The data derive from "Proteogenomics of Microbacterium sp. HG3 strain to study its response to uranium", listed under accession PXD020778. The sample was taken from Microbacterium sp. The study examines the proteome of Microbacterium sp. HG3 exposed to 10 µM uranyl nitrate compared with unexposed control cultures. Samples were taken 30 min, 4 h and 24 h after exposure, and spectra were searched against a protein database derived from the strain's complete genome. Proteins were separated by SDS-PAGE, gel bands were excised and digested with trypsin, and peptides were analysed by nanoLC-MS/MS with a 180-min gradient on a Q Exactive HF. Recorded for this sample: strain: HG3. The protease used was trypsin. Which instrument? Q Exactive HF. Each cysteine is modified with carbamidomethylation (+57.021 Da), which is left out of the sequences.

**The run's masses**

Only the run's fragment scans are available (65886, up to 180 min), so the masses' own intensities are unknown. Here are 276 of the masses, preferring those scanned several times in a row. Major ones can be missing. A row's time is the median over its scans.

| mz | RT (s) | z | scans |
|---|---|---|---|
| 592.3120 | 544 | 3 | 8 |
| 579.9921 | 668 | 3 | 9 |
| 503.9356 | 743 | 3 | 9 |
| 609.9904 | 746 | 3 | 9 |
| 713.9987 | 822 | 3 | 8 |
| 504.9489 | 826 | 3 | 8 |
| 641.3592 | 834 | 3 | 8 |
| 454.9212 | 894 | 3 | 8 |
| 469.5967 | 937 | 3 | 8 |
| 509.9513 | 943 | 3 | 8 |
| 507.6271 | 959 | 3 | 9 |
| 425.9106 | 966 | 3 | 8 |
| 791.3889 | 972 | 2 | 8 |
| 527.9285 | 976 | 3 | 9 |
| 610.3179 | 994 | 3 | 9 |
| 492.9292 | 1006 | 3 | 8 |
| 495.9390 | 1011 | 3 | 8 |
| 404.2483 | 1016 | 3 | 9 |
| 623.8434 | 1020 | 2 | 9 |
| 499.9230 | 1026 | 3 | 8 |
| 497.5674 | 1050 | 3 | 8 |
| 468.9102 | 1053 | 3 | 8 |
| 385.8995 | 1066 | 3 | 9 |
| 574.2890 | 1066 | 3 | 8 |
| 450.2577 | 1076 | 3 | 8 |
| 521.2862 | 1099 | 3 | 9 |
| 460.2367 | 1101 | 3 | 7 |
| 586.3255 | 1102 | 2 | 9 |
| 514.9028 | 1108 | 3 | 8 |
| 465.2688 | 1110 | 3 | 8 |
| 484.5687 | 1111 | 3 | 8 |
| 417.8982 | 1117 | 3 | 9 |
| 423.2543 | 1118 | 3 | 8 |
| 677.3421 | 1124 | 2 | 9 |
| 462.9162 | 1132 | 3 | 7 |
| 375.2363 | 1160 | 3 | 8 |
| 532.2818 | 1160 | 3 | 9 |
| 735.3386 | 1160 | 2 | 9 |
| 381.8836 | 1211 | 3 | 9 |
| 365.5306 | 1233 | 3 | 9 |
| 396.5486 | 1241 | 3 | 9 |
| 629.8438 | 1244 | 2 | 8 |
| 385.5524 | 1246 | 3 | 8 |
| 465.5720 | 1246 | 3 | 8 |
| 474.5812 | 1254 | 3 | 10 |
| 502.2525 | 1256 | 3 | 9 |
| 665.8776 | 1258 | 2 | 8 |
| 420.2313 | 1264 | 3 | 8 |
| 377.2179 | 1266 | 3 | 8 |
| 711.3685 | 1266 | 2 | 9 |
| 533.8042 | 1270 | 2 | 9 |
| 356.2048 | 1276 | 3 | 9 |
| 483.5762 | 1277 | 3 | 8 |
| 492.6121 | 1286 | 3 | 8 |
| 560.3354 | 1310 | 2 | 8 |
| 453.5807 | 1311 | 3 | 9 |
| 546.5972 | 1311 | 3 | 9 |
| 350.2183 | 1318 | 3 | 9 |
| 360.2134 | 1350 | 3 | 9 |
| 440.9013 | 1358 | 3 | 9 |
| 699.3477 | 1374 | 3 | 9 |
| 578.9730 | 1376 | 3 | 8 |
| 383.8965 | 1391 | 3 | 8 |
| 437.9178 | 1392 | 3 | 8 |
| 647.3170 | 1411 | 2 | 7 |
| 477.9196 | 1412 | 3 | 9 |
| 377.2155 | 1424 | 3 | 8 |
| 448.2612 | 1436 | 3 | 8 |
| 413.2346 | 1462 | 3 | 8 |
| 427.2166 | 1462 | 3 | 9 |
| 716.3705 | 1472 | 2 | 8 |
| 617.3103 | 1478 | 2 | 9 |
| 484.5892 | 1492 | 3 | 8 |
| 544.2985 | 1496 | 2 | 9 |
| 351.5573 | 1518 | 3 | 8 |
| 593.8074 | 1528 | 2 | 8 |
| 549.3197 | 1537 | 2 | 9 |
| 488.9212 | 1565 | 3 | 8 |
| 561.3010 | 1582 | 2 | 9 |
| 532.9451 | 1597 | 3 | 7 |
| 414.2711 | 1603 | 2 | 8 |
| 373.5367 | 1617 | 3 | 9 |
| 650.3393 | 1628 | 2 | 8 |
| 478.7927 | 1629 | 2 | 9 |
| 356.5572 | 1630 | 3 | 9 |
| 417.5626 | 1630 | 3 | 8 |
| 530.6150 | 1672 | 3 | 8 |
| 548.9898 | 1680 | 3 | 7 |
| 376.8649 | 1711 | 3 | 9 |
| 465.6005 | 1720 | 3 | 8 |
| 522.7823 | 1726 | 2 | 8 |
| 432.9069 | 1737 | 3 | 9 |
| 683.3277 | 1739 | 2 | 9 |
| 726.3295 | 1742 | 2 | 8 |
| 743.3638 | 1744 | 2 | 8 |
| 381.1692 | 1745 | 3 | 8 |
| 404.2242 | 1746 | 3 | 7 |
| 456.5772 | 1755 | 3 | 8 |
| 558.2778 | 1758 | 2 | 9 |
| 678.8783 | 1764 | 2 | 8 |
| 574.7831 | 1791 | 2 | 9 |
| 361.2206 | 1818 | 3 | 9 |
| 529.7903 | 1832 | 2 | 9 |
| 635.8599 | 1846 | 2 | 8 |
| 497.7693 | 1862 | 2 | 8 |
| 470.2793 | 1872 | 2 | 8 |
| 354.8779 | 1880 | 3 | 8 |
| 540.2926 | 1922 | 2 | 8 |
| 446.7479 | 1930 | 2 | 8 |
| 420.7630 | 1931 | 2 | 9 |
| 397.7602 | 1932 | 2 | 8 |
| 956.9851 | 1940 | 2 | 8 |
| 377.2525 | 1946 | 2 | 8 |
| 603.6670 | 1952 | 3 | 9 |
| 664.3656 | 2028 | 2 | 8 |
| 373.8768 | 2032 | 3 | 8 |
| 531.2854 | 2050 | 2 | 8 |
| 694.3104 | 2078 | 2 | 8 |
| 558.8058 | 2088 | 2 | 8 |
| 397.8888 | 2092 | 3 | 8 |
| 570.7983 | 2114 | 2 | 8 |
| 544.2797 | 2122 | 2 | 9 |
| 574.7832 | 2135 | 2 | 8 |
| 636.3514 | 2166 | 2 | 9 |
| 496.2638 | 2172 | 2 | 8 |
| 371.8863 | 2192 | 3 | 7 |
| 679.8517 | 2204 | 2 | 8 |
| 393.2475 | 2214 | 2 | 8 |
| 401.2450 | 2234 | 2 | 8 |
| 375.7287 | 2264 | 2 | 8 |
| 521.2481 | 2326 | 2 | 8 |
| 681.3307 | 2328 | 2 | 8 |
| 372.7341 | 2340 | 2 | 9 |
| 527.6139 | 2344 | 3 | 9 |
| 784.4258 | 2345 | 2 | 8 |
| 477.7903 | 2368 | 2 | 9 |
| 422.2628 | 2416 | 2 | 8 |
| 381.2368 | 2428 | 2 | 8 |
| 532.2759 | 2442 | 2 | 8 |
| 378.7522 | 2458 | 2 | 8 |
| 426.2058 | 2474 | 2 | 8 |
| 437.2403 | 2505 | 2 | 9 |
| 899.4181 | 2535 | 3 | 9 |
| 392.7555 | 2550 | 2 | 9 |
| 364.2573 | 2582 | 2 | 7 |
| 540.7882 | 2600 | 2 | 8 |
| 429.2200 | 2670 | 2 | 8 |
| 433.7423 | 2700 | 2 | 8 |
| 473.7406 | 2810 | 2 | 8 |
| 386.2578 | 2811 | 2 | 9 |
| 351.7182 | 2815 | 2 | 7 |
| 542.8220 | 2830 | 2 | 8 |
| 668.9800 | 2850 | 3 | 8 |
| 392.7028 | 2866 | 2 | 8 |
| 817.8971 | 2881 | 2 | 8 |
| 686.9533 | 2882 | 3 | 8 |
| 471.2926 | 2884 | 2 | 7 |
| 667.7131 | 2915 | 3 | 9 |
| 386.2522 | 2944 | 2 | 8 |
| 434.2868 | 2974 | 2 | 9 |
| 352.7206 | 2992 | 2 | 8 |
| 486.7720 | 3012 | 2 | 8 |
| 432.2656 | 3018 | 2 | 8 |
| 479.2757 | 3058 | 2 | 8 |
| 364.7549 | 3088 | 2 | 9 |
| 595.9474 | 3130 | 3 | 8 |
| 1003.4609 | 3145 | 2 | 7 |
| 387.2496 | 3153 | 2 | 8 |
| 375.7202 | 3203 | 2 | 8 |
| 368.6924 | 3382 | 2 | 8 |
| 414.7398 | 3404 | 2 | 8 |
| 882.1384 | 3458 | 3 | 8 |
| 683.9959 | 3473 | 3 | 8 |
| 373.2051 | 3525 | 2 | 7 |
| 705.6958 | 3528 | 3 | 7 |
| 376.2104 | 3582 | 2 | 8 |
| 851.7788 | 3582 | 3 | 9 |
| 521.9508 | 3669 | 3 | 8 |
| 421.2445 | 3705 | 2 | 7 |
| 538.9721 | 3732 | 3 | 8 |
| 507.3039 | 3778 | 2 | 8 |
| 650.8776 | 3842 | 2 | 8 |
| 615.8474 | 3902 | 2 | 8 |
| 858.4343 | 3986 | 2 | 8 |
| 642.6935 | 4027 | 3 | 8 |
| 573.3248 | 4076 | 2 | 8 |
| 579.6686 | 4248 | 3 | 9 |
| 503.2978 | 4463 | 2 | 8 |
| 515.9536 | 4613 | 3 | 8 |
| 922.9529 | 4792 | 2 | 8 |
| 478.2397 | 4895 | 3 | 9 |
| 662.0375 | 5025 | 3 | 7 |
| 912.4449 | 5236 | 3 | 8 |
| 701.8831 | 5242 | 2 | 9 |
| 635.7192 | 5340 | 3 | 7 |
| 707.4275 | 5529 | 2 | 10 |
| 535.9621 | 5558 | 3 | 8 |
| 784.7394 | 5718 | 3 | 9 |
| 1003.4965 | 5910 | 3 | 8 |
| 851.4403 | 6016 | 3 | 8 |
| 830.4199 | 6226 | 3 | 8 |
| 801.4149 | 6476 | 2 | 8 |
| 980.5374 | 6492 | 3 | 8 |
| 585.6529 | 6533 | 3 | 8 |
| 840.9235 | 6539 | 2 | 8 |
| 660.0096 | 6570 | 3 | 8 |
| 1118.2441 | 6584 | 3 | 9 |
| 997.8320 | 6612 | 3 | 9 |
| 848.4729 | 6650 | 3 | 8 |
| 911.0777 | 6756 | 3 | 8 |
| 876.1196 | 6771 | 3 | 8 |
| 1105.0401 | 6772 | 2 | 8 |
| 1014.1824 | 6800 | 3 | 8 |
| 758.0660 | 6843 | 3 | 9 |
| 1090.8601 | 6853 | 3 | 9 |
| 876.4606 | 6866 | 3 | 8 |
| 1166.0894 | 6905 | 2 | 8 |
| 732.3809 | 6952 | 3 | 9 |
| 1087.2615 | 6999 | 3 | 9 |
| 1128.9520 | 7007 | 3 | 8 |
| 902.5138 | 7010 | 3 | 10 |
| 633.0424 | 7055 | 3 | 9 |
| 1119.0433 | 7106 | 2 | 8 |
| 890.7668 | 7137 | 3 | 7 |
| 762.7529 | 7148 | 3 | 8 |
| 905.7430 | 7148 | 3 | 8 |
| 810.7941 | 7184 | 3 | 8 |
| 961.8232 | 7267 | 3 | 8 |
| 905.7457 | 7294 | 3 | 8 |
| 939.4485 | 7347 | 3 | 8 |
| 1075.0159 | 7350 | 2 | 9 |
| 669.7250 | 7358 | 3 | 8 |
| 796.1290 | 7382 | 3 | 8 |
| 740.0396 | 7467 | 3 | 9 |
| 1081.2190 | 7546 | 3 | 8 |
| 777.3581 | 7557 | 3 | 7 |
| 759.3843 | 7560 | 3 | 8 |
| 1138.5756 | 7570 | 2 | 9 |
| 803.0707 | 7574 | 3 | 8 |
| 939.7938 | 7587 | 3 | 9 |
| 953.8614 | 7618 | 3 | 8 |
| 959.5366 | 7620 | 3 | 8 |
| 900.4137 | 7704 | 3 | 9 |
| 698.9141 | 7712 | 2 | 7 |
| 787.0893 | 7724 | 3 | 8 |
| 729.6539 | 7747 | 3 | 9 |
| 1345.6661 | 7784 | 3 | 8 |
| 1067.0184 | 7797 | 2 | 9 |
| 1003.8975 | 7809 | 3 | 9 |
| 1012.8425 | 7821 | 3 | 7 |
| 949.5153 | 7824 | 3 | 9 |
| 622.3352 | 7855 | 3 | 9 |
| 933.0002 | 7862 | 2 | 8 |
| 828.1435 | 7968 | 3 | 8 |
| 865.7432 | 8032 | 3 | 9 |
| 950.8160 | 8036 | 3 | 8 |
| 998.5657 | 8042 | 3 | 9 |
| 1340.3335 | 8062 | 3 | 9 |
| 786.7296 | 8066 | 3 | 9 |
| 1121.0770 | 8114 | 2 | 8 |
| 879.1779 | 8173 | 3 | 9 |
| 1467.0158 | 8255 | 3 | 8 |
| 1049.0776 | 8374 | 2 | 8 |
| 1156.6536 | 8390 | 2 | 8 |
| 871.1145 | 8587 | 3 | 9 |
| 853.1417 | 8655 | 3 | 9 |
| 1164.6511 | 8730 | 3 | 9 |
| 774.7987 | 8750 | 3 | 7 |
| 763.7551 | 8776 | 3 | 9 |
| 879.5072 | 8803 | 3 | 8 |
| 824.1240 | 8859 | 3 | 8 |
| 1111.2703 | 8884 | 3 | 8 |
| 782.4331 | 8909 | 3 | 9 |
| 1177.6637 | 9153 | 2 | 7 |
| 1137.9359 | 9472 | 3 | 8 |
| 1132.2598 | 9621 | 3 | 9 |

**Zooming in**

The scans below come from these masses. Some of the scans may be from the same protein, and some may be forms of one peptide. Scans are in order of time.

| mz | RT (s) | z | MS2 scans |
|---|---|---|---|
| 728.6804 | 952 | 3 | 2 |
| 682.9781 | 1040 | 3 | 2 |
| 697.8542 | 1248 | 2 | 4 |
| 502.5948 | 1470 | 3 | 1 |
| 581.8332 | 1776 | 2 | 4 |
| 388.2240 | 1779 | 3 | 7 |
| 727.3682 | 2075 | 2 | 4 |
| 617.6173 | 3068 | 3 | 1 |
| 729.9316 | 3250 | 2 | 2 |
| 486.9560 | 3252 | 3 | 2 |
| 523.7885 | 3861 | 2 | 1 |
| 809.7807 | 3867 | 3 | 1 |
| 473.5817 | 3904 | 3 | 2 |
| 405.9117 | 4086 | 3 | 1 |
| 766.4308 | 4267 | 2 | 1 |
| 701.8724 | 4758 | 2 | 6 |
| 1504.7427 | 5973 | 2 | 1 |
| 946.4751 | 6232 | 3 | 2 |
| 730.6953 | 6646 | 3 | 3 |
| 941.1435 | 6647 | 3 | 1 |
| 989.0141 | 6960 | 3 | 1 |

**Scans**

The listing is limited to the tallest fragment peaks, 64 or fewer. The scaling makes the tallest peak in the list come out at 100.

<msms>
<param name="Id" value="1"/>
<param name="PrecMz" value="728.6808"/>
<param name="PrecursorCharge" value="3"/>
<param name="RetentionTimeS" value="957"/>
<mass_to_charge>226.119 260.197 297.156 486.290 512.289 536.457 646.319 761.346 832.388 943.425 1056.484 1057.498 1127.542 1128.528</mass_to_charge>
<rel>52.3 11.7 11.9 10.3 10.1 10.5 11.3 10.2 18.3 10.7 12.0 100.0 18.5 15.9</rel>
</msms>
Interpretation: KPSAGASQEAEAPQADCPELK
Chance of being right: 0.90
Fragment assignments: y2 at 260.20 | y4 at 486.29 | y5 at 646.32 | y6 at 761.35 | y7 at 832.39 | y9 at 1057.50 | y10 at 1128.53 | b6 at 512.29 | b11 at 1056.48 | b12 at 1127.54 | y8-NH3 at 943.43 | internal-PQ at 226.12 | internal-APQ at 297.16

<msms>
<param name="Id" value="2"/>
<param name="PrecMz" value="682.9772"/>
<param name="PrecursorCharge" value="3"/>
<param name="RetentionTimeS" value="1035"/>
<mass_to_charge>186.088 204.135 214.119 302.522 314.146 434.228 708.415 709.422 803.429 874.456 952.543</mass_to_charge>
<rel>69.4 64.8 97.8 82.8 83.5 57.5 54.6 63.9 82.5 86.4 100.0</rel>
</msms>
Interpretation: VNCAM[Oxidation]CHNVAAAGGALTEGK
Chance of being right: 0.90
Fragment assignments: y2 at 204.14 | y4 at 434.23 | y9 at 803.43 | b2 at 214.12 | internal-AGG at 186.09

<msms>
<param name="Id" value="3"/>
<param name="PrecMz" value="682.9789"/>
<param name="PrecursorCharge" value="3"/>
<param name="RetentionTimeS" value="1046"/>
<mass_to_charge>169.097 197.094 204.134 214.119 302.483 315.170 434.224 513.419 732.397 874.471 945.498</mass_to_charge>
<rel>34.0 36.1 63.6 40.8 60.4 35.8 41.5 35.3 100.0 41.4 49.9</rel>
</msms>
Same precursor as scan 2 and at about the same time. The peaks in common include scan 2's b2, y2 and y4.
Interpretation: VNCAM[Oxidation]CHNVAAAGGALTEGK
Chance of being right: 0.90
Fragment assignments: y2 at 204.13 | y4 at 434.22 | y8 at 732.40 | y10 at 874.47 | y11 at 945.50 | b2 at 214.12 | y3-H2O at 315.17 | b2-NH3 at 197.09

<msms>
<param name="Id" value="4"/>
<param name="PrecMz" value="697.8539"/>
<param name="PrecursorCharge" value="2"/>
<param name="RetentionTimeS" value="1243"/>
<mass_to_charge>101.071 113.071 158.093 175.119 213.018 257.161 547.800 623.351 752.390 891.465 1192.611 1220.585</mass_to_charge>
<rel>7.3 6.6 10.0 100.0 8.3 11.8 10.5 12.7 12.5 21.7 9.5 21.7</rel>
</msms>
Interpretation: QGDSVRETFTVR
Chance of being right: 0.90
Fragment assignments: y1 at 175.12 | y5 at 623.35 | y6 at 752.39 | y9++ at 547.80 | b11 at 1220.59 | y2-NH3 at 257.16 | y7-NH3 at 891.47 | a1 at 101.07 | a2 at 158.09

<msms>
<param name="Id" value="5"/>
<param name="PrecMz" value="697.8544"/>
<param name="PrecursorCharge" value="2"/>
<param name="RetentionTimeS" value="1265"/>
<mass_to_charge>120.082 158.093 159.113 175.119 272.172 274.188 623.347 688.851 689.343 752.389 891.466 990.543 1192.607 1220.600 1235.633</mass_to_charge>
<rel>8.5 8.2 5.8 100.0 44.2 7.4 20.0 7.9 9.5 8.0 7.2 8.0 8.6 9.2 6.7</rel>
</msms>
The same precursor as scan 4 and at about the same time. The peaks in common include scan 4's b11, y1, y5 and y6.
Interpretation: QGDSVRETFTVR
Chance of being right: 0.90
Fragment assignments: y1 at 175.12 | y2 at 274.19 | y5 at 623.35 | y6 at 752.39 | b11 at 1220.60 | y7-NH3 at 891.47 | y8-NH3 at 990.54 | y10-NH3 at 1192.61 | a2 at 158.09 | precursor-H2O++ at 688.85 | precursor-NH3++ at 689.34 | imm F at 120.08

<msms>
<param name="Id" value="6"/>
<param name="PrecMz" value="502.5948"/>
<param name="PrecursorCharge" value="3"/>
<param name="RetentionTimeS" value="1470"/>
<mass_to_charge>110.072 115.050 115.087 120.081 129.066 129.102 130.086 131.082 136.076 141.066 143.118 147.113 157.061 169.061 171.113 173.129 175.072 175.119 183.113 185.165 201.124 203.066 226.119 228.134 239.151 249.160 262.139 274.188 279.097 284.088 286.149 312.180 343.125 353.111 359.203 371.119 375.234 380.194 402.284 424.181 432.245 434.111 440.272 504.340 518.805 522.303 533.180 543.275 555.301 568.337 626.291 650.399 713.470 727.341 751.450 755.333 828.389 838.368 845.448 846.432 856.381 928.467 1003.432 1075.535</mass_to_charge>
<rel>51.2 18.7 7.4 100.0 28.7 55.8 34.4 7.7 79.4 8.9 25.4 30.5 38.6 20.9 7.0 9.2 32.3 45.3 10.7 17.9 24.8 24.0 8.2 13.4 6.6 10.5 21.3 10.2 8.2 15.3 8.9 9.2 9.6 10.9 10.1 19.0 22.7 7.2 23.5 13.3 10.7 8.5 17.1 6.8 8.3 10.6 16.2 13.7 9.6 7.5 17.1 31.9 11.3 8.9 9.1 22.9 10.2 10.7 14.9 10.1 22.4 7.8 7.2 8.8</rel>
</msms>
Interpretation: [Gln->pyro-Glu]-QGDSVRETFTVRK
Chance of being right: 0.99
Fragment assignments: y1 at 147.11 | y3 at 402.28 | y5 at 650.40 | y6 at 751.45 | y8++ at 518.81 | y9++ at 568.34 | b2 at 169.06 | b3 at 284.09 | b4 at 371.12 | b6 at 626.29 | b7 at 755.33 | b8 at 856.38 | y1-H2O at 129.10 | y1-NH3 at 130.09 | b4-H2O at 353.11 | b8-H2O at 838.37 | a2 at 141.07 | a4 at 343.13 | a7 at 727.34 | a8 at 828.39 | imm F at 120.08

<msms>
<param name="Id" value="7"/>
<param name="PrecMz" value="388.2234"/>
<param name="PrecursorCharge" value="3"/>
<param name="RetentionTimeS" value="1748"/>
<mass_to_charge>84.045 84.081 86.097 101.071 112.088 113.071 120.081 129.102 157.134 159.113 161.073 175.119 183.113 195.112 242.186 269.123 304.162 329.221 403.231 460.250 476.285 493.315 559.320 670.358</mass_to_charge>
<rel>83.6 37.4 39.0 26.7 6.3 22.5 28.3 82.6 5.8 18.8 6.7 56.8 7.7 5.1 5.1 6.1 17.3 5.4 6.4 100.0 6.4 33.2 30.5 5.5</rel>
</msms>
Interpretation: KISFQVGVER
Chance of being right: 0.99
Fragment assignments: y1 at 175.12 | y2 at 304.16 | y3 at 403.23 | y4 at 460.25 | y5 at 559.32 | b2 at 242.19 | b3 at 329.22 | b4 at 476.29 | y6-NH3 at 670.36 | imm E-H2O at 84.05 | imm K-NH3 at 84.08 | imm L/I at 86.10 | imm Q at 101.07 | imm R-NH3 at 112.09 | imm F at 120.08

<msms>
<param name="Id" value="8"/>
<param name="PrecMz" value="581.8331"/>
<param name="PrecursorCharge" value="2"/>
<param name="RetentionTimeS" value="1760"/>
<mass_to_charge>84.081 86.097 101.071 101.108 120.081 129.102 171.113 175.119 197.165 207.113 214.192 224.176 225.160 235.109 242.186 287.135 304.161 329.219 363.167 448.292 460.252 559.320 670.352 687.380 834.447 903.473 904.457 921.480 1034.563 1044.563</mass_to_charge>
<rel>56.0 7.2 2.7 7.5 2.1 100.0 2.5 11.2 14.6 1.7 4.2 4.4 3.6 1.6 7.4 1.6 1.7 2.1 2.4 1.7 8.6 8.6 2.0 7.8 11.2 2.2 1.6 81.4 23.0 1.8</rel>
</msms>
Same neutral mass as scan 7, in a different charge state and at about the same time. The peaks in common include that scan's b2, b3, y1, y2, y4 and y5.
Interpretation: KISFQVGVER
Chance of being right: 0.99
Fragment assignments: y1 at 175.12 | y2 at 304.16 | y4 at 460.25 | y5 at 559.32 | y6 at 687.38 | y7 at 834.45 | y8 at 921.48 | y9 at 1034.56 | b2 at 242.19 | b3 at 329.22 | y2-NH3 at 287.14 | y6-NH3 at 670.35 | y8-H2O at 903.47 | y8-NH3 at 904.46 | b2-H2O at 224.18 | b2-NH3 at 225.16 | a1 at 101.11 | a2 at 214.19 | internal-SF-CO at 207.11 | internal-SF at 235.11 | internal-SFQ at 363.17 | imm K-NH3 at 84.08 | imm L/I at 86.10 | imm Q at 101.07 | imm F at 120.08

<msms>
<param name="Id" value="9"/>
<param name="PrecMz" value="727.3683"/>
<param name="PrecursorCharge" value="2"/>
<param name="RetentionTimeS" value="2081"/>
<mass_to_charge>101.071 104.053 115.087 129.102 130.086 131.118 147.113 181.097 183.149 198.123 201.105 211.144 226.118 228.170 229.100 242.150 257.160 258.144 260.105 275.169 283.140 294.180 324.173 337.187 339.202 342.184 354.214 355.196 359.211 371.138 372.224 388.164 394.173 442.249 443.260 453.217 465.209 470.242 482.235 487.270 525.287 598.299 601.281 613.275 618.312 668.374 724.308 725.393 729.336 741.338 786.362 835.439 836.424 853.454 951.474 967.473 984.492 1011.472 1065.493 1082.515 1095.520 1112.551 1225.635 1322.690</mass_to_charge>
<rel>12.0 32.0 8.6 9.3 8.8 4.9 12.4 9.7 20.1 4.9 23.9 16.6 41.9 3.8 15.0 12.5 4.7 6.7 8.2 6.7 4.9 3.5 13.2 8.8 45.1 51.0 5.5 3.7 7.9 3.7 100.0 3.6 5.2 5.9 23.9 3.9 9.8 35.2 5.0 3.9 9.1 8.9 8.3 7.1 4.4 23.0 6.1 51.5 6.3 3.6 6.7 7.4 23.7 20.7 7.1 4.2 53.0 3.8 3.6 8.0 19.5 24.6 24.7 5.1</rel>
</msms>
Interpretation: MPLQMQGPQAPQK
Chance of being right: 0.99
Fragment assignments: y1 at 147.11 | y2 at 275.17 | y3 at 372.22 | y4 at 443.26 | y6 at 668.37 | y7 at 725.39 | y8 at 853.45 | y9 at 984.49 | y10 at 1112.55 | y11 at 1225.64 | y12 at 1322.69 | b2 at 229.10 | b3 at 342.18 | b4 at 470.24 | b5 at 601.28 | b6 at 729.34 | b7 at 786.36 | b9 at 1011.47 | b10 at 1082.52 | y1-H2O at 129.10 | y1-NH3 at 130.09 | y2-H2O at 257.16 | y2-NH3 at 258.14 | y3-H2O at 354.21 | y3-NH3 at 355.20 | y8-NH3 at 836.42 | y9-NH3 at 967.47 | y10-NH3 at 1095.52 | b3-H2O at 324.17 | b4-NH3 at 453.22 | b10-NH3 at 1065.49 | a2 at 201.11 | a4 at 442.25 | internal-PL-CO at 183.15 | internal-PQ-CO at 198.12 | internal-PL at 211.14 | internal-PQ at 226.12 | internal-LQ at 242.15 | internal-QM at 260.11 | internal-QGP at 283.14 | internal-PLQ at 339.20 | internal-QMQ at 388.16 | internal-PLQMQ at 598.30 | imm Q at 101.07 | imm M at 104.05

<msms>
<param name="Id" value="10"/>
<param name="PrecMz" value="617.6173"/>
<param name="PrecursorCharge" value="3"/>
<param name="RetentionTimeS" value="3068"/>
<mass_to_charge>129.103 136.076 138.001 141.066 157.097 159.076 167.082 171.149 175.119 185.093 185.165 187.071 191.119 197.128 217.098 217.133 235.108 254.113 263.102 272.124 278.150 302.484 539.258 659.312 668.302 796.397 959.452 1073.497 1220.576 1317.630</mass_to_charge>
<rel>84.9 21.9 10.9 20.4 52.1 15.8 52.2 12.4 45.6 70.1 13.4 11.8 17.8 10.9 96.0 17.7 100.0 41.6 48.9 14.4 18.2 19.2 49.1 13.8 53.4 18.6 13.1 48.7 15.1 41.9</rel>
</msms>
Interpretation: FDPSSPFGGYKESGYGR
Chance of being right: 0.99
Fragment assignments: y1 at 175.12 | y5 at 539.26 | y6 at 668.30 | y7 at 796.40 | y8 at 959.45 | y10 at 1073.50 | y11 at 1220.58 | y12 at 1317.63 | y12++ at 659.31 | b2 at 263.10 | a2 at 235.11 | internal-PS-CO at 157.10 | internal-PS-H2O at 167.08 | internal-PS at 185.09 | internal-PSS-H2O at 254.11 | internal-PSS at 272.12 | imm Y at 136.08

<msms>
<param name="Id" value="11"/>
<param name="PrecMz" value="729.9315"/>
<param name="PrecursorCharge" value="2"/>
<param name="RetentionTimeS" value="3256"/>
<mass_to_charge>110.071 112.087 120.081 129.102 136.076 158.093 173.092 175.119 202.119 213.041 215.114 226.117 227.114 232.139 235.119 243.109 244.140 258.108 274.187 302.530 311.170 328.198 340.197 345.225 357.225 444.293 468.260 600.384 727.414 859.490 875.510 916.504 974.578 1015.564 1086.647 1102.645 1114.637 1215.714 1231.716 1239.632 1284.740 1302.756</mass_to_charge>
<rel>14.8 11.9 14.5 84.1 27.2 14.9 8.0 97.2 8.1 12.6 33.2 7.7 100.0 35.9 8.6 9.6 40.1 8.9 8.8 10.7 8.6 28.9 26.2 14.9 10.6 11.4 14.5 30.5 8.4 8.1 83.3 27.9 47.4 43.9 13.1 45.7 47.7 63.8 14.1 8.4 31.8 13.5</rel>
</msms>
Interpretation: SRIQVFQGVVIGR
Chance of being right: 0.99
Fragment assignments: y1 at 175.12 | y2 at 232.14 | y3 at 345.23 | y4 at 444.29 | y6 at 600.38 | y8 at 875.51 | y9 at 974.58 | y10 at 1102.65 | y11 at 1215.71 | b2 at 244.14 | b3 at 357.23 | b7 at 859.49 | b8 at 916.50 | b9 at 1015.56 | b10 at 1114.64 | b12 at 1284.74 | y1-NH3 at 158.09 | y2-NH3 at 215.11 | y3-NH3 at 328.20 | b2-NH3 at 227.11 | b3-NH3 at 340.20 | b4-NH3 at 468.26 | a10 at 1086.65 | imm R-NH3 at 112.09 | imm F at 120.08

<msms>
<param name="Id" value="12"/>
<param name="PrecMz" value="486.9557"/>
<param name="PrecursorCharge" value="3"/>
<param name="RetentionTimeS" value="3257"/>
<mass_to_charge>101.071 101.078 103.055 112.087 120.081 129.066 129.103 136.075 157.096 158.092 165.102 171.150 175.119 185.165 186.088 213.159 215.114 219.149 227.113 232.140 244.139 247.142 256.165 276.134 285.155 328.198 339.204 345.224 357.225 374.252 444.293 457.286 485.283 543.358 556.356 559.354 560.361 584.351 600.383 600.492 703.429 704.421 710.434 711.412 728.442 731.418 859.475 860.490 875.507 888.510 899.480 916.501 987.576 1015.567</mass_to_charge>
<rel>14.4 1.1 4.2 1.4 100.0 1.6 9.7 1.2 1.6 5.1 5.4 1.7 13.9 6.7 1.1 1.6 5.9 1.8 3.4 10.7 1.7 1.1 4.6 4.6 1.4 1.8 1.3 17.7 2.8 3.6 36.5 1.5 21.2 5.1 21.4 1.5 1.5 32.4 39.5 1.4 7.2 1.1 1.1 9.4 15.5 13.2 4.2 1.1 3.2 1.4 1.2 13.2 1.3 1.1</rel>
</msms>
The same neutral mass as scan 11, at another charge and at about the same time. Shared peaks include that scan's b8, b9, y1, y2, y3, y4, y6 and y8.
Interpretation: SRIQVFQGVVIGR
Chance of being right: 0.99
Fragment assignments: y1 at 175.12 | y2 at 232.14 | y3 at 345.22 | y4 at 444.29 | y5 at 543.36 | y6 at 600.38 | y7 at 728.44 | y8 at 875.51 | b2 at 244.14 | b3 at 357.23 | b4 at 485.28 | b5 at 584.35 | b6 at 731.42 | b7 at 859.48 | b8 at 916.50 | b9 at 1015.57 | y1-NH3 at 158.09 | y2-NH3 at 215.11 | y3-NH3 at 328.20 | y7-NH3 at 711.41 | b2-NH3 at 227.11 | b8-NH3 at 899.48 | a4 at 457.29 | a5 at 556.36 | a6 at 703.43 | a8 at 888.51 | a9 at 987.58 | internal-GV-CO at 129.10 | internal-GV at 157.10 | internal-VI-CO at 185.17 | internal-QG at 186.09 | internal-VI at 213.16 | internal-VF-CO at 219.15 | internal-VF at 247.14 | internal-GVV at 256.17 | internal-FQ at 276.13 | internal-QGV at 285.16 | imm Q at 101.07 | imm R-NH3 at 112.09 | imm F at 120.08

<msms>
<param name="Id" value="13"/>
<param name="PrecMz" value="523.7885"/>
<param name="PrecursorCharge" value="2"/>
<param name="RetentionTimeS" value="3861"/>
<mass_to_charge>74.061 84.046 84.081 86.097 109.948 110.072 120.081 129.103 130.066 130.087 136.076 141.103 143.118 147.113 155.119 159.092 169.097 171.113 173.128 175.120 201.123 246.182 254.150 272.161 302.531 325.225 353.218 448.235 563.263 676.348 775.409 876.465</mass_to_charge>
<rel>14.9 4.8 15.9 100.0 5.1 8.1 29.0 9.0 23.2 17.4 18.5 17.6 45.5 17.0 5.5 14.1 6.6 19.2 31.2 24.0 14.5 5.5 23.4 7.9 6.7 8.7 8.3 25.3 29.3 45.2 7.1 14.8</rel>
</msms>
Interpretation: GLTVLDAMAR
Chance of being right: 0.99
Fragment assignments: y1 at 175.12 | y4 at 448.24 | y5 at 563.26 | y6 at 676.35 | y7 at 775.41 | y8 at 876.47 | b2 at 171.11 | b3 at 272.16 | b3-H2O at 254.15 | b4-H2O at 353.22 | a2 at 143.12 | internal-TV-CO at 173.13 | internal-TV at 201.12 | imm T at 74.06 | imm L/I at 86.10

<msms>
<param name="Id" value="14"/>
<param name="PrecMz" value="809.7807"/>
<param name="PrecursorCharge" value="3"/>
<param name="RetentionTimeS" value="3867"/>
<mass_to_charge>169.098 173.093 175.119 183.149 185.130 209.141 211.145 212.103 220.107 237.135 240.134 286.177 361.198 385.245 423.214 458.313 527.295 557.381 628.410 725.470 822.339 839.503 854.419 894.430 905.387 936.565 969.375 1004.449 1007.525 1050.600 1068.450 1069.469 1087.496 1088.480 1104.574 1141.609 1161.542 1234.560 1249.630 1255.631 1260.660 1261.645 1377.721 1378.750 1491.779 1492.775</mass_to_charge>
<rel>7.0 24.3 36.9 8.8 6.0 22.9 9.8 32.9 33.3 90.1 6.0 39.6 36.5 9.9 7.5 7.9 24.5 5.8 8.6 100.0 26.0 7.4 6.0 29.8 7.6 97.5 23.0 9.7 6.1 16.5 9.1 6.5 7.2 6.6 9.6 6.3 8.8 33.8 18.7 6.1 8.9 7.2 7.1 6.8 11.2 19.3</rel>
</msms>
Interpretation: VHWDLRAELEKNPNPAVALVR
Chance of being right: 0.99
Fragment assignments: y1 at 175.12 | y4 at 458.31 | y5 at 557.38 | y6 at 628.41 | y7 at 725.47 | y8 at 839.50 | y9 at 936.57 | y10 at 1050.60 | b2 at 237.14 | b3 at 423.21 | b8 at 1007.53 | b10 at 1249.63 | b11 at 1377.72 | b12 at 1491.78 | a2 at 209.14 | internal-PA at 169.10 | internal-AL at 185.13 | internal-NP at 212.10 | b12 iso1 at 1492.78
Further peaks fit a co-eluting peptide: TALVFGQMDEPPGTR, charge 2, m/z 809.90; its peaks: b2 at 173.09 | b3 at 286.18 | b4 at 385.25 | y5 at 527.30 | y11 at 1234.56

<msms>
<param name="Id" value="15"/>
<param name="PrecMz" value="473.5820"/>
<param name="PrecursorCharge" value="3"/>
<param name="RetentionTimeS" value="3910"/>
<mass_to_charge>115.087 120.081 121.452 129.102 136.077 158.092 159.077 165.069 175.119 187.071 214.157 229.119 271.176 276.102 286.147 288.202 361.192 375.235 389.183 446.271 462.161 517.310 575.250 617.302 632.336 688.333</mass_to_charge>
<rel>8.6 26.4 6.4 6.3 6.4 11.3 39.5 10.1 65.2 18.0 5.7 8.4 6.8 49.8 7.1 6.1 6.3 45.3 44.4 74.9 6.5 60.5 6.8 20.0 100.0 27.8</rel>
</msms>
Interpretation: M[Oxidation]QILDAVDAASLR
Chance of being right: 0.99
Fragment assignments: y1 at 175.12 | y2 at 288.20 | y3 at 375.24 | y4 at 446.27 | y5 at 517.31 | y6 at 632.34 | b2 at 276.10 | b3 at 389.18 | b5 at 617.30 | b6 at 688.33 | y1-NH3 at 158.09 | y2-NH3 at 271.18 | a3 at 361.19 | internal-AS at 159.08 | internal-DA at 187.07 | internal-LD at 229.12

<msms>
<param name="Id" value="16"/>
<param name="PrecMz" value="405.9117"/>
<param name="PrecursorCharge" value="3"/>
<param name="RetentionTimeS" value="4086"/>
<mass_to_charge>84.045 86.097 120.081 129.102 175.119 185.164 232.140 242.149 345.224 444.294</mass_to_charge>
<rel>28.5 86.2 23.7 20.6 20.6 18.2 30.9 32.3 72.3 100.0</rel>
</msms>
Compared with scan 12, this peptide measures about 243.13 Da lighter. Shared peaks include that scan's y1, y2, y3 and y4. Moved by the same mass: that scan's b4 to 242.15 (b2 here).
Interpretation: IQVFQGVVIGR
Chance of being right: 0.99
Fragment assignments: y1 at 175.12 | y2 at 232.14 | y3 at 345.22 | y4 at 444.29 | b2 at 242.15 | imm Q-NH3 at 84.05 | imm L/I at 86.10 | imm F at 120.08

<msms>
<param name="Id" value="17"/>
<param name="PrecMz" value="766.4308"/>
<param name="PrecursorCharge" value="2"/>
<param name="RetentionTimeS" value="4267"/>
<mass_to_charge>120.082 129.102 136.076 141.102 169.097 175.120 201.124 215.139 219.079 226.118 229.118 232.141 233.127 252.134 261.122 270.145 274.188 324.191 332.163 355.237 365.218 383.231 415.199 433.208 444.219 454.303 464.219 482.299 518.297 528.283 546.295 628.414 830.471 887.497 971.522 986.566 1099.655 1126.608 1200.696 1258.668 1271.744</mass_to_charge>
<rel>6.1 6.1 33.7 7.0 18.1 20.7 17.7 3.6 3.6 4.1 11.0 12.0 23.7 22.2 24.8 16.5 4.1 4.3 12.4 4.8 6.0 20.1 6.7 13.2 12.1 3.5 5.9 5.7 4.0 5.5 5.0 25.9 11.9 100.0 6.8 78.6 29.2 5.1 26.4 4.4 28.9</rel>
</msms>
Interpretation: YPATLVGSDGALLVR
Chance of being right: 0.99
Fragment assignments: y1 at 175.12 | y2 at 274.19 | y6 at 628.41 | y8 at 830.47 | y9 at 887.50 | y10 at 986.57 | y11 at 1099.66 | y12 at 1200.70 | y13 at 1271.74 | b2 at 261.12 | b3 at 332.16 | b4 at 433.21 | b5 at 546.30 | b13 at 1258.67 | b4-H2O at 415.20 | b5-H2O at 528.28 | a2 at 233.13 | a5 at 518.30 | internal-PA-CO at 141.10 | internal-PA at 169.10 | internal-TL at 215.14 | internal-PAT-H2O at 252.13 | internal-PAT at 270.15 | internal-GALL at 355.24 | internal-PATL at 383.23 | internal-PATLV at 482.30 | imm Y at 136.08

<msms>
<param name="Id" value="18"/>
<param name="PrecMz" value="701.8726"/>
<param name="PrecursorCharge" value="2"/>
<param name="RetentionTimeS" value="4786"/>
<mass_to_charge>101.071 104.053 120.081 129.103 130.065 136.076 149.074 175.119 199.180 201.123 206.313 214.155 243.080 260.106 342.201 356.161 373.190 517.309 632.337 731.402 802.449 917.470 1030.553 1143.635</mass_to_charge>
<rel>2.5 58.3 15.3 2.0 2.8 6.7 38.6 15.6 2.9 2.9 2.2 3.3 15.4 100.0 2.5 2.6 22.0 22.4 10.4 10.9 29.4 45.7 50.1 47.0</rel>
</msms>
Against scan 15, the neutral mass is about 15.99 Da lighter. Recurring here: that scan's y1, y5 and y6. Shifted by that mass: that scan's b2 to 260.11, b3 to 373.19.
Interpretation: MQILDAVDAASLR
Chance of being right: 0.99
Fragment assignments: y1 at 175.12 | y5 at 517.31 | y6 at 632.34 | y7 at 731.40 | y8 at 802.45 | y9 at 917.47 | y10 at 1030.55 | y11 at 1143.64 | b2 at 260.11 | b3 at 373.19 | b2-NH3 at 243.08 | b3-NH3 at 356.16 | internal-SL at 201.12 | internal-ILD at 342.20 | imm Q at 101.07 | imm M at 104.05

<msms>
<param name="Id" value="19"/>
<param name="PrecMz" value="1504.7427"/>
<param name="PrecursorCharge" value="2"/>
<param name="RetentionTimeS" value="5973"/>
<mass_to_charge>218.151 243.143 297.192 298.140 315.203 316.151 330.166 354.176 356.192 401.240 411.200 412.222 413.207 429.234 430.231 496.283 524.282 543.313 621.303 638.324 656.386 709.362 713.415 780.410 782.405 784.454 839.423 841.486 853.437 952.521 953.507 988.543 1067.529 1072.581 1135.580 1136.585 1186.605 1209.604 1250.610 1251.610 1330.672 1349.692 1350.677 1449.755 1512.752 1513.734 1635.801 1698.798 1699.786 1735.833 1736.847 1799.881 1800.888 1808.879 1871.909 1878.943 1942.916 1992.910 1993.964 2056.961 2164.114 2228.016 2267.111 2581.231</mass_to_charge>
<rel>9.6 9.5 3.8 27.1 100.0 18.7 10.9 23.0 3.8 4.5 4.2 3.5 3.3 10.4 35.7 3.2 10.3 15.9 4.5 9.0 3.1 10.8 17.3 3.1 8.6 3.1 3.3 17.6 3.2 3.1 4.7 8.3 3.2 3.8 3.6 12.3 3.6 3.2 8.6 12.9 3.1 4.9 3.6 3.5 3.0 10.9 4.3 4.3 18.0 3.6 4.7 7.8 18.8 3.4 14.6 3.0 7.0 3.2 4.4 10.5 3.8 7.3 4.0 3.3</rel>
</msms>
Interpretation: none found
Part of the spectrum fits: VSELPAGQGLNAATGEYVDM[Oxidation]FGAGIIDPAK, charge 2, m/z 1504.24; its peaks: y2 at 218.15 | y3 at 315.20 | b3 at 316.15 | b4 at 429.23 | y4 at 430.23 | y5 at 543.31 | y7 at 713.42 | b8 at 782.41 | y8 at 784.45 | b9 at 839.42 | y10 at 988.54 | y11 at 1135.58 | y12 at 1250.61 | y16 at 1698.80

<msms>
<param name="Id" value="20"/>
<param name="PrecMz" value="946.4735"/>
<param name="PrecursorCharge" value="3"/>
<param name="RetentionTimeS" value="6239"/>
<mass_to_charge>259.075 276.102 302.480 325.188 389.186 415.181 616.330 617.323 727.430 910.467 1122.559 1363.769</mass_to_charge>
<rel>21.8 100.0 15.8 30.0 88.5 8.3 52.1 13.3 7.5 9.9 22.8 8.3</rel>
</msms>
Interpretation: M[Oxidation]QILDAVDAASLRSDIPDFFPGDTVK
Chance of being right: 0.60
Fragment assignments: y6 at 616.33 | y8 at 910.47 | b2 at 276.10 | b3 at 389.19 | b2-NH3 at 259.08 | b3-CH4SO at 325.19

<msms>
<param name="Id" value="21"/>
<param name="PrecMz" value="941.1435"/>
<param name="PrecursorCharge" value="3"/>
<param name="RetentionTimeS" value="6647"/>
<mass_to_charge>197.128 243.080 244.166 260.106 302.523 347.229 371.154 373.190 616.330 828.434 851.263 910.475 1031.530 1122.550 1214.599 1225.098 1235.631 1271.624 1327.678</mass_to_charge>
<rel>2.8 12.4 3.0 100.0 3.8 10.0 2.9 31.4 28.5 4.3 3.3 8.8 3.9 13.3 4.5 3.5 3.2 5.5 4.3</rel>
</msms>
Interpretation: MQILDAVDAASLRSDIPDFFPGDTVK
Chance of being right: 0.90
Fragment assignments: y3 at 347.23 | y6 at 616.33 | y8 at 910.48 | y10 at 1122.55 | y11 at 1235.63 | b2 at 260.11 | b3 at 373.19 | b2-NH3 at 243.08 | internal-PGDT at 371.15

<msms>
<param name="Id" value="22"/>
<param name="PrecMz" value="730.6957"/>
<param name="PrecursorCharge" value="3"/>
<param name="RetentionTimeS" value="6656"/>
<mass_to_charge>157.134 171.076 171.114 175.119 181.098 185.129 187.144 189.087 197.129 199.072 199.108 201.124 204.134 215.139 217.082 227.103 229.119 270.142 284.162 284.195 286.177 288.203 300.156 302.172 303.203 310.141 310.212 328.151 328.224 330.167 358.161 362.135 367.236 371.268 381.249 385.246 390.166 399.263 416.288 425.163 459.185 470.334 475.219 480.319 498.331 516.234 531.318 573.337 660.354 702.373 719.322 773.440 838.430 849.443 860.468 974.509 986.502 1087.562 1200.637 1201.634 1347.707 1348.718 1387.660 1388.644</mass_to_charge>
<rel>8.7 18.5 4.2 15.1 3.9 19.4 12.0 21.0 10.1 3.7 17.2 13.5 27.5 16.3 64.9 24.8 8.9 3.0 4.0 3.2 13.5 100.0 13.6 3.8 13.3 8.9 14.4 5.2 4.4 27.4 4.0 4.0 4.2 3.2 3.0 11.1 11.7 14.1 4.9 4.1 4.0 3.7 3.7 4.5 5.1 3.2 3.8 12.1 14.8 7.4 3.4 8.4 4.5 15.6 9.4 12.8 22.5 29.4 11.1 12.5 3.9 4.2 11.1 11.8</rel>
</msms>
Interpretation: TDIADPTEFLTHFEGLDLR
Chance of being right: 0.99
Fragment assignments: y1 at 175.12 | y2 at 288.20 | y5 at 573.34 | y6 at 702.37 | y7 at 849.44 | y8 at 986.50 | y9 at 1087.56 | y10 at 1200.64 | y11 at 1347.71 | b2 at 217.08 | b3 at 330.17 | b5 at 516.23 | b2-H2O at 199.07 | a2 at 189.09 | a3 at 302.17 | internal-IA-CO at 157.13 | internal-GL at 171.11 | internal-PT-H2O at 181.10 | internal-IA at 185.13 | internal-PT at 199.11 | internal-DI-CO at 201.12 | internal-DI at 229.12 | internal-DIA at 300.16 | internal-PTE-H2O at 310.14 | internal-PTE at 328.15 | internal-PTEF at 475.22 | y10 iso1 at 1201.63 | y11 iso1 at 1348.72
Further peaks fit a co-eluting peptide: LTLAVPEYSELNSIEDLVGK, charge 3, m/z 730.72; its peaks: y2 at 204.13 | b2 at 215.14 | y3 at 303.20 | b3 at 328.22 | b4 at 399.26 | y4 at 416.29 | b5 at 498.33 | y5 at 531.32 | y6 at 660.35 | y7 at 773.44 | y8 at 860.47 | y9 at 974.51

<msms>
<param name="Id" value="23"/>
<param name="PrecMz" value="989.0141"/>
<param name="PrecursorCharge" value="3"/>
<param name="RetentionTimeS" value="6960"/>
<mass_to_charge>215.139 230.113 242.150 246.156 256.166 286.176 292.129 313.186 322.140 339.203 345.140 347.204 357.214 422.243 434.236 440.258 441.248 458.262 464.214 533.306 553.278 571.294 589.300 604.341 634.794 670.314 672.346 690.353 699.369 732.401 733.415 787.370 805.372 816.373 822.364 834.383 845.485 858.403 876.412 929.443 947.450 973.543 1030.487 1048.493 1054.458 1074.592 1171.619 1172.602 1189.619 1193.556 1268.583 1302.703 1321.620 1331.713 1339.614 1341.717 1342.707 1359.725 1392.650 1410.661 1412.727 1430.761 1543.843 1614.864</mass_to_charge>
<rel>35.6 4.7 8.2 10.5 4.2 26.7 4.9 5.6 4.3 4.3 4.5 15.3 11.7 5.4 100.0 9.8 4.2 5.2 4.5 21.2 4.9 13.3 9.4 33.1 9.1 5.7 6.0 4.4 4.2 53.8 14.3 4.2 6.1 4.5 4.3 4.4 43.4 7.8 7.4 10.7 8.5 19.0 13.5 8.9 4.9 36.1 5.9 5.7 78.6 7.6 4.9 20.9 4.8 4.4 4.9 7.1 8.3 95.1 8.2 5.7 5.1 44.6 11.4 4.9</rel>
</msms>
Interpretation: none found

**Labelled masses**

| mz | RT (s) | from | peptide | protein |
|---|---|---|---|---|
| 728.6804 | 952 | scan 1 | KPSAGASQEAEAPQADCPELK | - |
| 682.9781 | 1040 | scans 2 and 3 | VNCAM[Oxidation]CHNVAAAGGALTEGK | Cytochrome bc1 complex cytochrome c subunit (A0AAJ5VDQ2) |
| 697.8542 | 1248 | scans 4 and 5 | QGDSVRETFTVR | rplS |
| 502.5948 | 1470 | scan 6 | [Gln->pyro-Glu]-QGDSVRETFTVRK | rplS |
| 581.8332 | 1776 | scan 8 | KISFQVGVER | rplS |
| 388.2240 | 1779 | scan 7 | KISFQVGVER | rplS |
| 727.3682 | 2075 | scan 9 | MPLQMQGPQAPQK | Cytochrome bc1 complex cytochrome c subunit (A0AAJ5VDQ2) |
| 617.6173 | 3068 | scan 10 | FDPSSPFGGYKESGYGR | - |
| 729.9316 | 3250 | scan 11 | SRIQVFQGVVIGR | rplS |
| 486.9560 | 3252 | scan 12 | SRIQVFQGVVIGR | rplS |
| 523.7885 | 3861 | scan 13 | GLTVLDAMAR | - |
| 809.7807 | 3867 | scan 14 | VHWDLRAELEKNPNPAVALVR | - |
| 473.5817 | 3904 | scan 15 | M[Oxidation]QILDAVDAASLR | rplS |
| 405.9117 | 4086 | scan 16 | IQVFQGVVIGR | rplS |
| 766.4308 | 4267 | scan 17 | YPATLVGSDGALLVR | - |
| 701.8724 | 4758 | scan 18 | MQILDAVDAASLR | rplS |
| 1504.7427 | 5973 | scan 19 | not assigned | - |
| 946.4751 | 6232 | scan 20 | M[Oxidation]QILDAVDAASLRSDIPDFFPGDTVK (uncertain) | rplS, if the peptide is right |
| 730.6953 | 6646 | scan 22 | TDIADPTEFLTHFEGLDLR | - |
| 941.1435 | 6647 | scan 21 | MQILDAVDAASLRSDIPDFFPGDTVK | rplS |
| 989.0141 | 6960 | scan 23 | not assigned | - |

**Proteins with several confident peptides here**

- Scans 2, 3 and 9: 2 peptides of Cytochrome bc1 complex cytochrome c subunit (PWF71_06585, A0AAJ5VDQ2, Microbacterium maritypicum). These scans cover residues 100-112 and 158-177 of its 267 residues.
- Scans 4, 5, 6, 7, 8, 11, 12, 15, 16, 18 and 21: 7 peptides of Large ribosomal subunit protein bL19 (rplS, A0A4Y4B2M0, Microbacterium maritypicum). These scans cover residues 7-32 and 43-77 of its 121 residues. Scan 20 may belong here too.